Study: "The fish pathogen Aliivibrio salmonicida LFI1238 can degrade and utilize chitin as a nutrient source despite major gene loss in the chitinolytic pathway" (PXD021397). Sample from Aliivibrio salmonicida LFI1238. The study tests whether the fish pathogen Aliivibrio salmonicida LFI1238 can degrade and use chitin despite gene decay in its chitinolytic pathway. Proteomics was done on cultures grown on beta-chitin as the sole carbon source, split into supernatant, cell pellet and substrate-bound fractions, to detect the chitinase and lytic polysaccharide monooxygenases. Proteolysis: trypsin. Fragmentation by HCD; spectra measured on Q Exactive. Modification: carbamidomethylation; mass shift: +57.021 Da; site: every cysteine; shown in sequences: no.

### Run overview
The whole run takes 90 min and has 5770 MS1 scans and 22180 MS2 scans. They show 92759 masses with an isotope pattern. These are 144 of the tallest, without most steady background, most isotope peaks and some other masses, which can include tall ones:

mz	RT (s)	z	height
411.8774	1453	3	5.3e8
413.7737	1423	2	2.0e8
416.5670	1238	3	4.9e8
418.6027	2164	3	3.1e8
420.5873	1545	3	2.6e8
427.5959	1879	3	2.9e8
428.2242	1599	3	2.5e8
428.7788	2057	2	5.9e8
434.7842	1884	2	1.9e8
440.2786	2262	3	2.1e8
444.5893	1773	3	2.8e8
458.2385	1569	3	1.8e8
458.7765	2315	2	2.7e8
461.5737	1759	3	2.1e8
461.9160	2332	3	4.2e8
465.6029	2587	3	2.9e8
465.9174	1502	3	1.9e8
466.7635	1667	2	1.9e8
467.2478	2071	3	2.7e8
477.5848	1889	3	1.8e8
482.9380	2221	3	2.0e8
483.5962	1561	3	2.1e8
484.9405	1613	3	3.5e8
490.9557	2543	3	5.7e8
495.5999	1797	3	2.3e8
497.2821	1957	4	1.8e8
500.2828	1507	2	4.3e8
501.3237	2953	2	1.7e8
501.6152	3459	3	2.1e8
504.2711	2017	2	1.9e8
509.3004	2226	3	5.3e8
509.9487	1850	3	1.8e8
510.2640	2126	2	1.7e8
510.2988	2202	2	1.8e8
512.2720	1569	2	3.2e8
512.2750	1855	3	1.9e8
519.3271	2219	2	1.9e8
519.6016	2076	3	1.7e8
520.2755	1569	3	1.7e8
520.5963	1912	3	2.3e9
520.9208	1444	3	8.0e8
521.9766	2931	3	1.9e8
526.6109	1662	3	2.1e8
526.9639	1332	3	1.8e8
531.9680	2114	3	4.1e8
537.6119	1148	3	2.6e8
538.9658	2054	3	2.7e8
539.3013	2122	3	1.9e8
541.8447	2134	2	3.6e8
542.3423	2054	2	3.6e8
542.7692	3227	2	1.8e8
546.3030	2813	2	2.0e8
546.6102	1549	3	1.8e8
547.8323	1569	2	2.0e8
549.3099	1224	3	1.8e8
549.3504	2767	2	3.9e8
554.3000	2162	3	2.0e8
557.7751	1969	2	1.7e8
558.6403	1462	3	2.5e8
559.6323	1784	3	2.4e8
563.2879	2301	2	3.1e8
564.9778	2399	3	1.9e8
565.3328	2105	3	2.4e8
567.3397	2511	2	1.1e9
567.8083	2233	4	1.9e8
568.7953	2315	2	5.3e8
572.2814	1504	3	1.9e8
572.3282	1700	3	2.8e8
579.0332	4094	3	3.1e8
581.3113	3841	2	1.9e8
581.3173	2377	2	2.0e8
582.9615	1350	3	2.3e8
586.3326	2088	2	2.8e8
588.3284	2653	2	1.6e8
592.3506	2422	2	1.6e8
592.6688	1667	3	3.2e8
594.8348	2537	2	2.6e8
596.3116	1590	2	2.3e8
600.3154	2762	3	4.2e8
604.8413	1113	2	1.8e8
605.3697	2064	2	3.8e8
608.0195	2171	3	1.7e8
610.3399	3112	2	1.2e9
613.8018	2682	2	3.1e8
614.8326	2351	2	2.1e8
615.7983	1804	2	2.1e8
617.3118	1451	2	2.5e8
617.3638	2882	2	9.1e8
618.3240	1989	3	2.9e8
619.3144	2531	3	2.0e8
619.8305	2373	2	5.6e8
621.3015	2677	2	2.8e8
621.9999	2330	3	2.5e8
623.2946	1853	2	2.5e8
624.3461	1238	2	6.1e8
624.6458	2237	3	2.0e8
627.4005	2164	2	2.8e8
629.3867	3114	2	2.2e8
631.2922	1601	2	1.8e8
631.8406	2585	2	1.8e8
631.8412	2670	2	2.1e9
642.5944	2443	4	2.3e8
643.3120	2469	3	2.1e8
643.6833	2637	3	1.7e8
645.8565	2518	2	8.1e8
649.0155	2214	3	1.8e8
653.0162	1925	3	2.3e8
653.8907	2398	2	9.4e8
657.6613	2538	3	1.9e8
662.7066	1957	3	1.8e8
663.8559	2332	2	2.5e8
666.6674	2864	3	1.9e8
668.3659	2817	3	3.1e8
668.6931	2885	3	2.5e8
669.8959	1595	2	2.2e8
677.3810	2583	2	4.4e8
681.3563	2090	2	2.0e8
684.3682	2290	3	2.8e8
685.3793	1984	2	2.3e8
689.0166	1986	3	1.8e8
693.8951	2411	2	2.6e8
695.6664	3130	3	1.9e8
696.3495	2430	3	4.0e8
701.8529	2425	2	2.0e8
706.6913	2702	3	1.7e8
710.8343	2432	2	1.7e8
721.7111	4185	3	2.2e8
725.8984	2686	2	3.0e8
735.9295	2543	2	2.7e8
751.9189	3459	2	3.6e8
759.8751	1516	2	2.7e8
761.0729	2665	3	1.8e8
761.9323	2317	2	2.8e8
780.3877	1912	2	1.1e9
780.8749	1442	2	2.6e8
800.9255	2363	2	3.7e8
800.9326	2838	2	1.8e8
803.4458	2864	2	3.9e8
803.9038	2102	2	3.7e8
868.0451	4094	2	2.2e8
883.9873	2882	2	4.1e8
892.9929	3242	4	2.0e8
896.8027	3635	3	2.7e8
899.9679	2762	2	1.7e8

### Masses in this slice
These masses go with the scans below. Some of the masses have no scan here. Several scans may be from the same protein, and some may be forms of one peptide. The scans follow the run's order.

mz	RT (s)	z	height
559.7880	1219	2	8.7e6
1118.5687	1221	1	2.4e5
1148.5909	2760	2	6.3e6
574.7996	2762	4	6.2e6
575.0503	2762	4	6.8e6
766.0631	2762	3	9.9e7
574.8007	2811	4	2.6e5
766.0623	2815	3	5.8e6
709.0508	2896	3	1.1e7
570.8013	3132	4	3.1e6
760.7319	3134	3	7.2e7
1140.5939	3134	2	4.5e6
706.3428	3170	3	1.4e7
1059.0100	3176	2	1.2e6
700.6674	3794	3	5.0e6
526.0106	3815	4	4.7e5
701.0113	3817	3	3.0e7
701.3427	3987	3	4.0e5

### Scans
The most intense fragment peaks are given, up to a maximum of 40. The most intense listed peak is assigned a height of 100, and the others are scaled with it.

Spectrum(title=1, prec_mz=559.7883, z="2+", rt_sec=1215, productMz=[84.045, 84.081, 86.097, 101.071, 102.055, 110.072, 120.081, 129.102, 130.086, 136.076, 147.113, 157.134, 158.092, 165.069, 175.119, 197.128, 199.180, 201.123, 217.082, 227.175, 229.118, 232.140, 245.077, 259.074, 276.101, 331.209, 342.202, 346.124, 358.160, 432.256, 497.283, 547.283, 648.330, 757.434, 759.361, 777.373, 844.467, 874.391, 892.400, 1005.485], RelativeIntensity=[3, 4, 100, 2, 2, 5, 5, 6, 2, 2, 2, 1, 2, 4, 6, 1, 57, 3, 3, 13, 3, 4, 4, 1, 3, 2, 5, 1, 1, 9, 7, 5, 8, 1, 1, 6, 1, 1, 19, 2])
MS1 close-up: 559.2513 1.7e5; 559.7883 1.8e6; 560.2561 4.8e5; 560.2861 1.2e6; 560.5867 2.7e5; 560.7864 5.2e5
Peak annotations: 175.119 = y1 +R; 232.140 = y2 +G; 331.209 = y3 +V; 432.256 = y4 +T; 547.283 = y5 +D; 648.330 = y6 +T; 777.373 = y7 +E; 892.400 = y8 +D; 1005.485 = y9 +L; 227.175 = b2 +LL; 342.202 = b3 +D; 158.092 = y1-NH3; 759.361 = y7-H2O; 874.391 = y8-H2O; 199.180 = a2; 201.123 = internal-TV; 217.082 = internal-TD; 229.118 = internal-LD; 245.077 = internal-DE; 346.124 = internal-DET; 358.160 = internal-LDE; 84.045 = imm. E-H2O; 86.097 = imm. L/I; 102.055 = imm. E
Call: LLDETDTVGR - confident, 99%
Source protein: Zinc carboxypeptidase (VSAL_II0079, B6EQ65)

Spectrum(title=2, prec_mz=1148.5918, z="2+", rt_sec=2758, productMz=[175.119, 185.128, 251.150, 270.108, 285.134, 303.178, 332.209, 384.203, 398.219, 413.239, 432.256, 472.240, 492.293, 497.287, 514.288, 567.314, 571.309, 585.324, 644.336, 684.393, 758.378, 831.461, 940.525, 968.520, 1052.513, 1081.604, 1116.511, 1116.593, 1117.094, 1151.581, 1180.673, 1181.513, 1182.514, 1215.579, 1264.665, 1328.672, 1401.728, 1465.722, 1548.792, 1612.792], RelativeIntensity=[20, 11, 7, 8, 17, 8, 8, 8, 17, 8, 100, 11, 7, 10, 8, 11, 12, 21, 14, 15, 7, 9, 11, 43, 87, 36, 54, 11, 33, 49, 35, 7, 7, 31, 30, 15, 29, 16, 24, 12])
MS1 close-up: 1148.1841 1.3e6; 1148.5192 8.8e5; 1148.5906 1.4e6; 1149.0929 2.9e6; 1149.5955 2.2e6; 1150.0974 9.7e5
Peak annotations: 175.119 = y1 +R; 432.256 = y4 +GSI; 644.336 = y6 +PD; 758.378 = y7 +N; 1116.511 = y10 +PNM[Oxidation]; 1215.579 = y11 +V; 1328.672 = y12 +I; 1465.722 = y13 +H; 1612.792 = y14 +F; 185.128 = b2 +AL; 413.239 = b4 +LD; 514.288 = b5 +T; 585.324 = b6 +A; 684.393 = b7 +V; 831.461 = b8 +F; 968.520 = b9 +H; 1081.604 = b10 +I; 1180.673 = b11 +V; 1052.513 = y10-CH4SO; 1151.581 = y11-CH4SO; 1264.665 = y12-CH4SO; 1401.728 = y13-CH4SO; 1548.792 = y14-CH4SO; 567.314 = b6-H2O; 940.525 = a9; 1116.593 = precursor-CH4SO^2; 251.150 = internal-HI; 270.108 = internal-PDG; 285.134 = internal-FH; 384.203 = internal-VFH; 398.219 = internal-FHI; 497.287 = internal-VFHI
Call: ALLDTAVFHIVPNM[Oxidation]NPDGSIR - confident, 99%
Source protein: Zinc carboxypeptidase (VSAL_II0079, B6EQ65)

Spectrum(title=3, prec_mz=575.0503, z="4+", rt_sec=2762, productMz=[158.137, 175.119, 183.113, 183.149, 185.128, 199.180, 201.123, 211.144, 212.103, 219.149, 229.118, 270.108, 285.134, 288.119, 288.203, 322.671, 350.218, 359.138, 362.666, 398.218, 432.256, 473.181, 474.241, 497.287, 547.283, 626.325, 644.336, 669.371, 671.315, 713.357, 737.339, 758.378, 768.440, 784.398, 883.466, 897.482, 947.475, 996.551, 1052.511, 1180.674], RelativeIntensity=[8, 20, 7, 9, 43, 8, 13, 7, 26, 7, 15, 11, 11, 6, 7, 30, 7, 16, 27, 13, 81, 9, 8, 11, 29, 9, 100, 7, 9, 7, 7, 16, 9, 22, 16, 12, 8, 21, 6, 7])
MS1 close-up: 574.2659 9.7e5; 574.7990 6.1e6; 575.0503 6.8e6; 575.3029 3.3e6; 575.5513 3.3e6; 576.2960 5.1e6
Peak annotations: 175.119 = y1 +R; 288.203 = y2 +I; 432.256 = y4 +GS; 547.283 = y5 +D; 644.336 = y6 +P; 322.671 = y6^2; 758.378 = y7 +N; 185.128 = b2 +AL; 1180.674 = b11; 626.325 = y6-H2O; 1052.511 = y10-CH4SO; 183.113 = internal-SI-H2O; 201.123 = internal-SI; 212.103 = internal-PN; 229.118 = internal-LD; 270.108 = internal-PDG; 285.134 = internal-FH; 288.119 = internal-DTA; 350.218 = internal-HIV; 359.138 = internal-PNM[Oxidation]; 398.218 = internal-FHI; 473.181 = internal-PNM[Oxidation]N; 497.287 = internal-VFHI
Call: ALLDTAVFHIVPNM[Oxidation]NPDGSIR with an M+1 precursor - probable, 90%
Source protein: Zinc carboxypeptidase (VSAL_II0079, B6EQ65)

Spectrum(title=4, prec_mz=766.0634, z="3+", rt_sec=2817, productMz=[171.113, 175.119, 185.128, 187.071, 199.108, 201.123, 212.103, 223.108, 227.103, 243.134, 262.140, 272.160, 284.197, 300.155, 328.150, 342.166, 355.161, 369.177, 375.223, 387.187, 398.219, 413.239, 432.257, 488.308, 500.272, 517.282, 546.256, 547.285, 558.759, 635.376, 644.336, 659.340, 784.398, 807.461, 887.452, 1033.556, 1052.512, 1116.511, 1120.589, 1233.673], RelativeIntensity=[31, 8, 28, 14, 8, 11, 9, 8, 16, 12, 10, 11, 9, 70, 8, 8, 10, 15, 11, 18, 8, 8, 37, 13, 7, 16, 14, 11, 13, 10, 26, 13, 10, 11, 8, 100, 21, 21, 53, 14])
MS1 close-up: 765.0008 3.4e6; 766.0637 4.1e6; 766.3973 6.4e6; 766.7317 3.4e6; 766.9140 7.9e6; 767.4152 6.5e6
Same neutral mass as scan 2, in a different charge state. Recurring here: that scan's b2, b4, y1, y4, y6 and y10.
Peak annotations: 175.119 = y1 +R; 432.257 = y4 +GSI; 547.285 = y5 +D; 644.336 = y6 +P; 1116.511 = y10; 558.759 = y10^2; 185.128 = b2 +AL; 413.239 = b4 +LD; 1052.512 = y10-CH4SO; 272.160 = internal-TAV; 387.187 = internal-DTAV; 398.219 = internal-FHI
Call: ALLDTAVFHIVPNM[Oxidation]NPDGSIR - probable, 90%
Source protein: Zinc carboxypeptidase (VSAL_II0079, B6EQ65)

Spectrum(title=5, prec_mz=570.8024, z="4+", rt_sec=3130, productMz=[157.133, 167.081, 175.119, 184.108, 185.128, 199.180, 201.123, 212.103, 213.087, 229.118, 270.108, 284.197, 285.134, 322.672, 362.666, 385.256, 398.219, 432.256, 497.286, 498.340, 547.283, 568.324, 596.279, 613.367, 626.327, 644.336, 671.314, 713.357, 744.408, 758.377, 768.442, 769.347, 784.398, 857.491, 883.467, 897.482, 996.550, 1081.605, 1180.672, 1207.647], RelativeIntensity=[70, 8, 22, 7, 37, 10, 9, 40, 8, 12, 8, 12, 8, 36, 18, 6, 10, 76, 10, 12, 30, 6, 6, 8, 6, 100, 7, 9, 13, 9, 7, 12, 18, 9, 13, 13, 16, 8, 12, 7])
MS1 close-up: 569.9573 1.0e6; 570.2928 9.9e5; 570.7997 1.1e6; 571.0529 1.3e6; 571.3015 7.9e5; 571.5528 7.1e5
Compared with scan 4, the neutral mass is about 15.99 Da lighter. The peaks in common include that scan's b2, y1, y4, y5 and y6.
Peak annotations: 175.119 = y1 +R; 432.256 = y4 +GSI; 547.283 = y5 +D; 644.336 = y6 +P; 322.672 = y6^2; 758.377 = y7 +N; 185.128 = b2 +AL; 1081.605 = b10; 1180.672 = b11 +V; 626.327 = y6-H2O; 157.133 = a2; 184.108 = internal-PN-CO; 201.123 = internal-SI; 212.103 = internal-PN; 213.087 = internal-PD; 229.118 = internal-LD; 270.108 = internal-PDG; 285.134 = internal-FH; 398.219 = internal-FHI; 497.286 = internal-VFHI
Call: ALLDTAVFHIVPNMNPDGSIR - probable, 90%
Source protein: Zinc carboxypeptidase (VSAL_II0079, B6EQ65)

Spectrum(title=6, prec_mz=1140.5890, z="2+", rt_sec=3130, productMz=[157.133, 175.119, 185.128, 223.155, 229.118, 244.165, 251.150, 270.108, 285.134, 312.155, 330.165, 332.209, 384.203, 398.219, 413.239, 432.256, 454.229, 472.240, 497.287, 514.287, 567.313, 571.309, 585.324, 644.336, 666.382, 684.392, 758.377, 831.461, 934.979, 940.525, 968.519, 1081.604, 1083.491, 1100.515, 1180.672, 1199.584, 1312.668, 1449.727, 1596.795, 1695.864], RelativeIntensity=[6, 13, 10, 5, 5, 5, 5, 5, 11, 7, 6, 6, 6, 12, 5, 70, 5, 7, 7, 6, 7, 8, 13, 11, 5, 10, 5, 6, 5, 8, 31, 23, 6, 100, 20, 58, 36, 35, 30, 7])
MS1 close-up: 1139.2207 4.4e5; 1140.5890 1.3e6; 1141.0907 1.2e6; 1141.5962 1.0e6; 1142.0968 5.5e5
The same neutral mass as scan 5, at another charge and at about the same time. Shared peaks include that scan's b2, b10, b11, y1, y4, y6 and y7.
Peak annotations: 175.119 = y1 +R; 432.256 = y4 +GSI; 644.336 = y6 +PD; 758.377 = y7 +N; 1100.515 = y10 +PNM; 1199.584 = y11 +V; 1312.668 = y12 +I; 1449.727 = y13 +H; 1596.795 = y14 +F; 1695.864 = y15 +V; 185.128 = b2 +AL; 413.239 = b4 +LD; 514.287 = b5 +T; 585.324 = b6 +A; 684.392 = b7 +V; 831.461 = b8 +F; 968.519 = b9 +H; 1081.604 = b10 +I; 1180.672 = b11 +V; 1083.491 = y10-NH3; 567.313 = b6-H2O; 666.382 = b7-H2O; 157.133 = a2; 940.525 = a9; 223.155 = internal-HI-CO; 229.118 = internal-LD; 251.150 = internal-HI; 270.108 = internal-PDG; 285.134 = internal-FH; 312.155 = internal-LDT-H2O; 330.165 = internal-LDT; 384.203 = internal-VFH; 398.219 = internal-FHI; 497.287 = internal-VFHI
Call: ALLDTAVFHIVPNMNPDGSIR - probable, 90%
Source protein: Zinc carboxypeptidase (VSAL_II0079, B6EQ65)

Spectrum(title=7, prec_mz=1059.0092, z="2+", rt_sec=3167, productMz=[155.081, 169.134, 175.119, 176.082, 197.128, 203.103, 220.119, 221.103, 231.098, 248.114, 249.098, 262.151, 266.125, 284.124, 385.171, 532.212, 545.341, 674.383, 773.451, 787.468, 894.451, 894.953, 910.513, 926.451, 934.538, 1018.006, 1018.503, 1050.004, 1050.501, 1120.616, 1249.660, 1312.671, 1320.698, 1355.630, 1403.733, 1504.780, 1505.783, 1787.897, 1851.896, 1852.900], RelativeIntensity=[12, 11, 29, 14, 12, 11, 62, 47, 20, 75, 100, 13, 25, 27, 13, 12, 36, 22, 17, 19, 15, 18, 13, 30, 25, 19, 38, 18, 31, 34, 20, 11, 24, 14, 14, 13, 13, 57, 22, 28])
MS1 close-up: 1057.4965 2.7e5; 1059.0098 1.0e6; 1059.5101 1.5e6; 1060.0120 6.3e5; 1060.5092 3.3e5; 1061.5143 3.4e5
Peak annotations: 175.119 = y1 +R; 262.151 = y2 +S; 545.341 = y5 +GLL; 674.383 = y6 +E; 787.468 = y7 +I; 934.538 = y8 +F; 1120.616 = y9 +W; 1249.660 = y10 +E; 1320.698 = y11 +A; 1851.896 = y16; 926.451 = y16^2; 266.125 = b2 +QH; 1403.733 = y12-CH4SO; 1504.780 = y13-CH4SO; 1787.897 = y16-CH4SO; 894.451 = y16-CH4SO^2; 248.114 = b2-H2O; 249.098 = b2-NH3; 532.212 = b5-NH3; 1050.004 = precursor-H2O^2; 1050.501 = precursor-NH3^2; 155.081 = internal-PG; 203.103 = internal-ET-CO; 231.098 = internal-ET; 284.124 = internal-PGE; 385.171 = internal-PGET; 894.953 = y16-CH4SO^2 iso1; 1505.783 = y13-CH4SO iso1; 1852.900 = y16 iso1
Call: QHPGETM[Oxidation]AEWFIEGLLSR - confident, 99%
Source protein: Zinc carboxypeptidase (VSAL_II0079, B6EQ65)

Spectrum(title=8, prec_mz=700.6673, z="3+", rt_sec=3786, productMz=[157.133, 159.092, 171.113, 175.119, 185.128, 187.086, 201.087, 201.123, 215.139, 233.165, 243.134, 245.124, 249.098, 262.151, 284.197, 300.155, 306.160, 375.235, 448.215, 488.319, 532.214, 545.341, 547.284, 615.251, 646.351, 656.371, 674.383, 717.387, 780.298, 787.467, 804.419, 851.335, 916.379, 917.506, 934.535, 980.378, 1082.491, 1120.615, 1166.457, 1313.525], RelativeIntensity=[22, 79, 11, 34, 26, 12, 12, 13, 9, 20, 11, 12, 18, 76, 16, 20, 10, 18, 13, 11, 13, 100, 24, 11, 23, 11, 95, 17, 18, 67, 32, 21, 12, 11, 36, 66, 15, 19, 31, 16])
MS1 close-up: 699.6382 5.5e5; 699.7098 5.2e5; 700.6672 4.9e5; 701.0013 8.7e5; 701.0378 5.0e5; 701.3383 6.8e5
Compared with scan 7, this peptide measures about 17.02 Da lighter. Recurring here: scan 7's y1, y2, y5, y6, y7, y8 and y9. Moved by the same mass: scan 7's b2 to 249.098.
Peak annotations: 175.119 = y1 +R; 262.151 = y2 +S; 375.235 = y3 +L; 488.319 = y4 +L; 545.341 = y5 +G; 674.383 = y6 +E; 787.467 = y7 +I; 934.535 = y8 +F; 1120.615 = y9 +W; 249.098 = b2 +[Gln->pyro-Glu]-QH; 532.214 = b5 +PGE; 780.298 = b7 +TM[Oxidation]; 851.335 = b8 +A; 980.378 = b9 +E; 1166.457 = b10 +W; 1313.525 = b11 +F; 245.124 = y2-NH3; 656.371 = y6-H2O; 917.506 = y8-NH3; 615.251 = b6-H2O; 916.379 = b9-CH4SO; 171.113 = internal-GL; 201.087 = internal-AE; 201.123 = internal-LS; 215.139 = internal-IE-CO; 243.134 = internal-IE; 300.155 = internal-IEG; 159.092 = imm. W
Call: [Gln->pyro-Glu]-QHPGETM[Oxidation]AEWFIEGLLSR - confident, 99%
Source protein: Zinc carboxypeptidase (VSAL_II0079, B6EQ65)
Another precursor seems to contribute: AIVAEVNEAASGALSAVVADSR (3+, m/z 700.70): 185.128 = b2; 284.197 = b3; 448.215 = y4; 547.284 = y5; 646.351 = y6; 717.387 = y7; 804.419 = y8

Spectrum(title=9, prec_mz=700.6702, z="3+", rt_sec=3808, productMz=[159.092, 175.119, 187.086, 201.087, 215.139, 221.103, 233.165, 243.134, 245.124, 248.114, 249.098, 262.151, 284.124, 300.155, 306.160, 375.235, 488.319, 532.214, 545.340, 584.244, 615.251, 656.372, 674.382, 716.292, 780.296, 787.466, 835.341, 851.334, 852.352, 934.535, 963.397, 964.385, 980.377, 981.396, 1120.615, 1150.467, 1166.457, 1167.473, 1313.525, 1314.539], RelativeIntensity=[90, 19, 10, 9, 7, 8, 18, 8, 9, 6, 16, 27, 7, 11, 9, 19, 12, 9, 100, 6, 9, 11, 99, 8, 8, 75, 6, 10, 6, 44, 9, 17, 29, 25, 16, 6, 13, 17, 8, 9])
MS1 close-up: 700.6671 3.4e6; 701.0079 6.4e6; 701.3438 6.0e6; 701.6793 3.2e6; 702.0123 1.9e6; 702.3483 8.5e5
Same precursor as scan 8 and at about the same time. Recurring here: that scan's y2, y3, y4, y5, y6, y7, y8 and y9.
Peak annotations: 175.119 = y1 +R; 262.151 = y2 +S; 375.235 = y3 +L; 488.319 = y4 +L; 545.340 = y5 +G; 674.382 = y6 +E; 787.466 = y7 +I; 934.535 = y8 +F; 1120.615 = y9 +W; 249.098 = b2 +[Gln->pyro-Glu]-QH; 532.214 = b5 +PGE; 780.296 = b7 +TM[Oxidation]; 851.334 = b8 +A; 980.377 = b9 +E; 1166.457 = b10 +W; 1313.525 = b11 +F; 245.124 = y2-NH3; 656.372 = y6-H2O; 615.251 = b6-H2O; 221.103 = a2; 201.087 = internal-AE; 215.139 = internal-IE-CO; 243.134 = internal-IE; 284.124 = internal-PGE; 300.155 = internal-IEG; 159.092 = imm. W; 1314.539 = b11 iso1
Call: [Gln->pyro-Glu]-QHPGETM[Oxidation]AEWFIEGLLSR - confident, 99%
Source protein: Zinc carboxypeptidase (VSAL_II0079, B6EQ65)

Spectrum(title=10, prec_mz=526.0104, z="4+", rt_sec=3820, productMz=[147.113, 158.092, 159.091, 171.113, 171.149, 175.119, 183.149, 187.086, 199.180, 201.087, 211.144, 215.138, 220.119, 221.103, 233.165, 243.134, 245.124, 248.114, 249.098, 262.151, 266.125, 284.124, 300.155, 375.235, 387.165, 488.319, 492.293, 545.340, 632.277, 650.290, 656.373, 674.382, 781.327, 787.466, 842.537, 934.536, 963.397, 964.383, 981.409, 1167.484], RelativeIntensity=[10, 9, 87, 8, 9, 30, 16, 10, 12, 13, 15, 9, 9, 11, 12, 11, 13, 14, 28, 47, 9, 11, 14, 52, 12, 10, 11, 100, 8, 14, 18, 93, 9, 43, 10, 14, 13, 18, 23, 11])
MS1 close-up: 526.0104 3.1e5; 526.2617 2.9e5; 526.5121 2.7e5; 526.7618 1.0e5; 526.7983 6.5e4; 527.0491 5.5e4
Against scan 7, the neutral mass is about 15.99 Da lighter. Shared peaks include scan 7's b2, y1, y2, y5, y6, y7 and y8.
Peak annotations: 175.119 = y1 +R; 262.151 = y2 +S; 375.235 = y3 +L; 488.319 = y4 +L; 545.340 = y5 +G; 674.382 = y6 +E; 787.466 = y7 +I; 934.536 = y8 +F; 266.125 = b2 +QH; 650.290 = b6; 781.327 = b7 +M; 981.409 = b9 +AE; 1167.484 = b10 +W; 158.092 = y1-NH3; 245.124 = y2-NH3; 656.373 = y6-H2O; 248.114 = b2-H2O; 249.098 = b2-NH3; 632.277 = b6-H2O; 963.397 = b9-H2O; 964.383 = b9-NH3; 171.113 = internal-GL; 201.087 = internal-AE; 215.138 = internal-IE-CO; 243.134 = internal-IE; 284.124 = internal-PGE; 300.155 = internal-IEG; 387.165 = internal-AEW; 159.091 = imm. W
Call: QHPGETMAEWFIEGLLSR - confident, 99%
Source protein: Zinc carboxypeptidase (VSAL_II0079, B6EQ65)

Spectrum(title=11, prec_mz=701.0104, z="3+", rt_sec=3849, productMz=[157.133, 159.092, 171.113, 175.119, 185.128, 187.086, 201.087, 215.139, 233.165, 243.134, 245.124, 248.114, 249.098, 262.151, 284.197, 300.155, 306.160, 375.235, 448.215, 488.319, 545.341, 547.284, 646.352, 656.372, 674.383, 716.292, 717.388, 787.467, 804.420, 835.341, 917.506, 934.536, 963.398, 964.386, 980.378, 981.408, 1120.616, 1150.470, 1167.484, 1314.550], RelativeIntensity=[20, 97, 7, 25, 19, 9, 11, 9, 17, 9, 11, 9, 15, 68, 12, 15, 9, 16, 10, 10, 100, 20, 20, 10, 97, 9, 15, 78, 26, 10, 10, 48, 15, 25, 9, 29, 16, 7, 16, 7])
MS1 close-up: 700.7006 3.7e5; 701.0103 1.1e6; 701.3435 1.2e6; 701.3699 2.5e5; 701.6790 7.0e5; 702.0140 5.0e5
Same neutral mass as scan 10, at another charge and at about the same time. Recurring here: that scan's y1, y2, y3, y4, y5, y6, y7 and y8.
Peak annotations: 175.119 = y1 +R; 262.151 = y2 +S; 375.235 = y3 +L; 488.319 = y4 +L; 545.341 = y5 +G; 674.383 = y6 +E; 787.467 = y7 +I; 934.536 = y8 +F; 1120.616 = y9 +W; 981.408 = b9; 1167.484 = b10 +W; 1314.550 = b11 +F; 245.124 = y2-NH3; 656.372 = y6-H2O; 917.506 = y8-NH3; 248.114 = b2-H2O; 249.098 = b2-NH3; 835.341 = b8-NH3; 963.398 = b9-H2O; 964.386 = b9-NH3; 1150.470 = b10-NH3; 171.113 = internal-GL; 201.087 = internal-AE; 215.139 = internal-IE-CO; 243.134 = internal-IE; 300.155 = internal-IEG; 159.092 = imm. W
Call: QHPGETMAEWFIEGLLSR - confident, 99%
Source protein: Zinc carboxypeptidase (VSAL_II0079, B6EQ65)
Another precursor seems to contribute: AIVAEVNEAASGALSAVVADSR (3+, m/z 700.70): 185.128 = b2; 284.197 = b3; 448.215 = y4; 547.284 = y5; 646.352 = y6; 717.388 = y7; 804.420 = y8

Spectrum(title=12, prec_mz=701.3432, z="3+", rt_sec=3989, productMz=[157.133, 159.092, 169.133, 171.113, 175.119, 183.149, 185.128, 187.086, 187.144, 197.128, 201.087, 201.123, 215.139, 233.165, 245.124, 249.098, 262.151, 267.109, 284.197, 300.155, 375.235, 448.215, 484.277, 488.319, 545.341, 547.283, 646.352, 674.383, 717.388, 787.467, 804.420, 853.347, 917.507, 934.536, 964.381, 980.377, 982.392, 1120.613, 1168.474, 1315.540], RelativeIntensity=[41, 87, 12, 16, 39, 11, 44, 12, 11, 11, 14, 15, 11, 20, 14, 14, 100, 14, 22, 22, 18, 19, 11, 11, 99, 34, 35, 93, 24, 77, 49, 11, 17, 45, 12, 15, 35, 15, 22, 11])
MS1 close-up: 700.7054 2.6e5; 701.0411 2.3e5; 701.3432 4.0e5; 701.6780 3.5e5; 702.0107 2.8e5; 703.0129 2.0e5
Relative to scan 10, the neutral mass is about 1.00 Da heavier. Shared peaks include scan 10's y1, y2, y3, y4, y5, y6, y7 and y8. Moved by the same mass: that scan's b9 to 982.392, b10 to 1168.474.
Peak annotations: 175.119 = y1 +R; 262.151 = y2 +S; 375.235 = y3 +L; 488.319 = y4 +L; 545.341 = y5 +G; 674.383 = y6 +E; 787.467 = y7 +I; 934.536 = y8 +F; 1120.613 = y9 +W; 267.109 = b2 +Q[Deamidated]H; 853.347 = b8; 982.392 = b9 +E; 1168.474 = b10 +W; 1315.540 = b11 +F; 245.124 = y2-NH3; 917.507 = y8-NH3; 249.098 = b2-H2O; 964.381 = b9-H2O; 171.113 = internal-GL; 201.087 = internal-AE; 201.123 = internal-LS; 284.197 = internal-GLL; 300.155 = internal-IEG; 159.092 = imm. W
Call: Q[Deamidated]HPGETMAEWFIEGLLSR - probable, 90%
Source protein: Zinc carboxypeptidase (VSAL_II0079, B6EQ65)

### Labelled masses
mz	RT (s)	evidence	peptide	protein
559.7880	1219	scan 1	LLDETDTVGR	Zinc carboxypeptidase (B6EQ65)
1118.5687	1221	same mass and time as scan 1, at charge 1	LLDETDTVGR	Zinc carboxypeptidase (B6EQ65)
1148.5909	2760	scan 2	ALLDTAVFHIVPNM[Oxidation]NPDGSIR	Zinc carboxypeptidase (B6EQ65)
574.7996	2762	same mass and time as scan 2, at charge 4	ALLDTAVFHIVPNM[Oxidation]NPDGSIR	Zinc carboxypeptidase (B6EQ65)
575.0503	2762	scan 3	ALLDTAVFHIVPNM[Oxidation]NPDGSIR with an M+1 precursor	Zinc carboxypeptidase (B6EQ65)
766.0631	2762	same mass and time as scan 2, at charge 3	ALLDTAVFHIVPNM[Oxidation]NPDGSIR	Zinc carboxypeptidase (B6EQ65)
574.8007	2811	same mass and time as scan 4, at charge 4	ALLDTAVFHIVPNM[Oxidation]NPDGSIR	Zinc carboxypeptidase (B6EQ65)
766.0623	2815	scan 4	ALLDTAVFHIVPNM[Oxidation]NPDGSIR	Zinc carboxypeptidase (B6EQ65)
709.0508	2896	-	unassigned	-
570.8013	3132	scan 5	ALLDTAVFHIVPNMNPDGSIR	Zinc carboxypeptidase (B6EQ65)
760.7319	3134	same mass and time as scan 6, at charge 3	ALLDTAVFHIVPNMNPDGSIR	Zinc carboxypeptidase (B6EQ65)
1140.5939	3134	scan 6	ALLDTAVFHIVPNMNPDGSIR	Zinc carboxypeptidase (B6EQ65)
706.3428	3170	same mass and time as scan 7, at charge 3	QHPGETM[Oxidation]AEWFIEGLLSR	Zinc carboxypeptidase (B6EQ65)
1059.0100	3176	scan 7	QHPGETM[Oxidation]AEWFIEGLLSR	Zinc carboxypeptidase (B6EQ65)
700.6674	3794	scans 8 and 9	[Gln->pyro-Glu]-QHPGETM[Oxidation]AEWFIEGLLSR	Zinc carboxypeptidase (B6EQ65)
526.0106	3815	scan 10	QHPGETMAEWFIEGLLSR	Zinc carboxypeptidase (B6EQ65)
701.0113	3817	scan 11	QHPGETMAEWFIEGLLSR	Zinc carboxypeptidase (B6EQ65)
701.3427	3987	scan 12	Q[Deamidated]HPGETMAEWFIEGLLSR	Zinc carboxypeptidase (B6EQ65)

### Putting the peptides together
- Scans 1, 2, 3, 4, 5, 6, 7, 8, 9, 10, 11 and 12: 3 peptides of Zinc carboxypeptidase (VSAL_II0079, B6EQ65). These scans cover residues 165-213 of its 374 residues.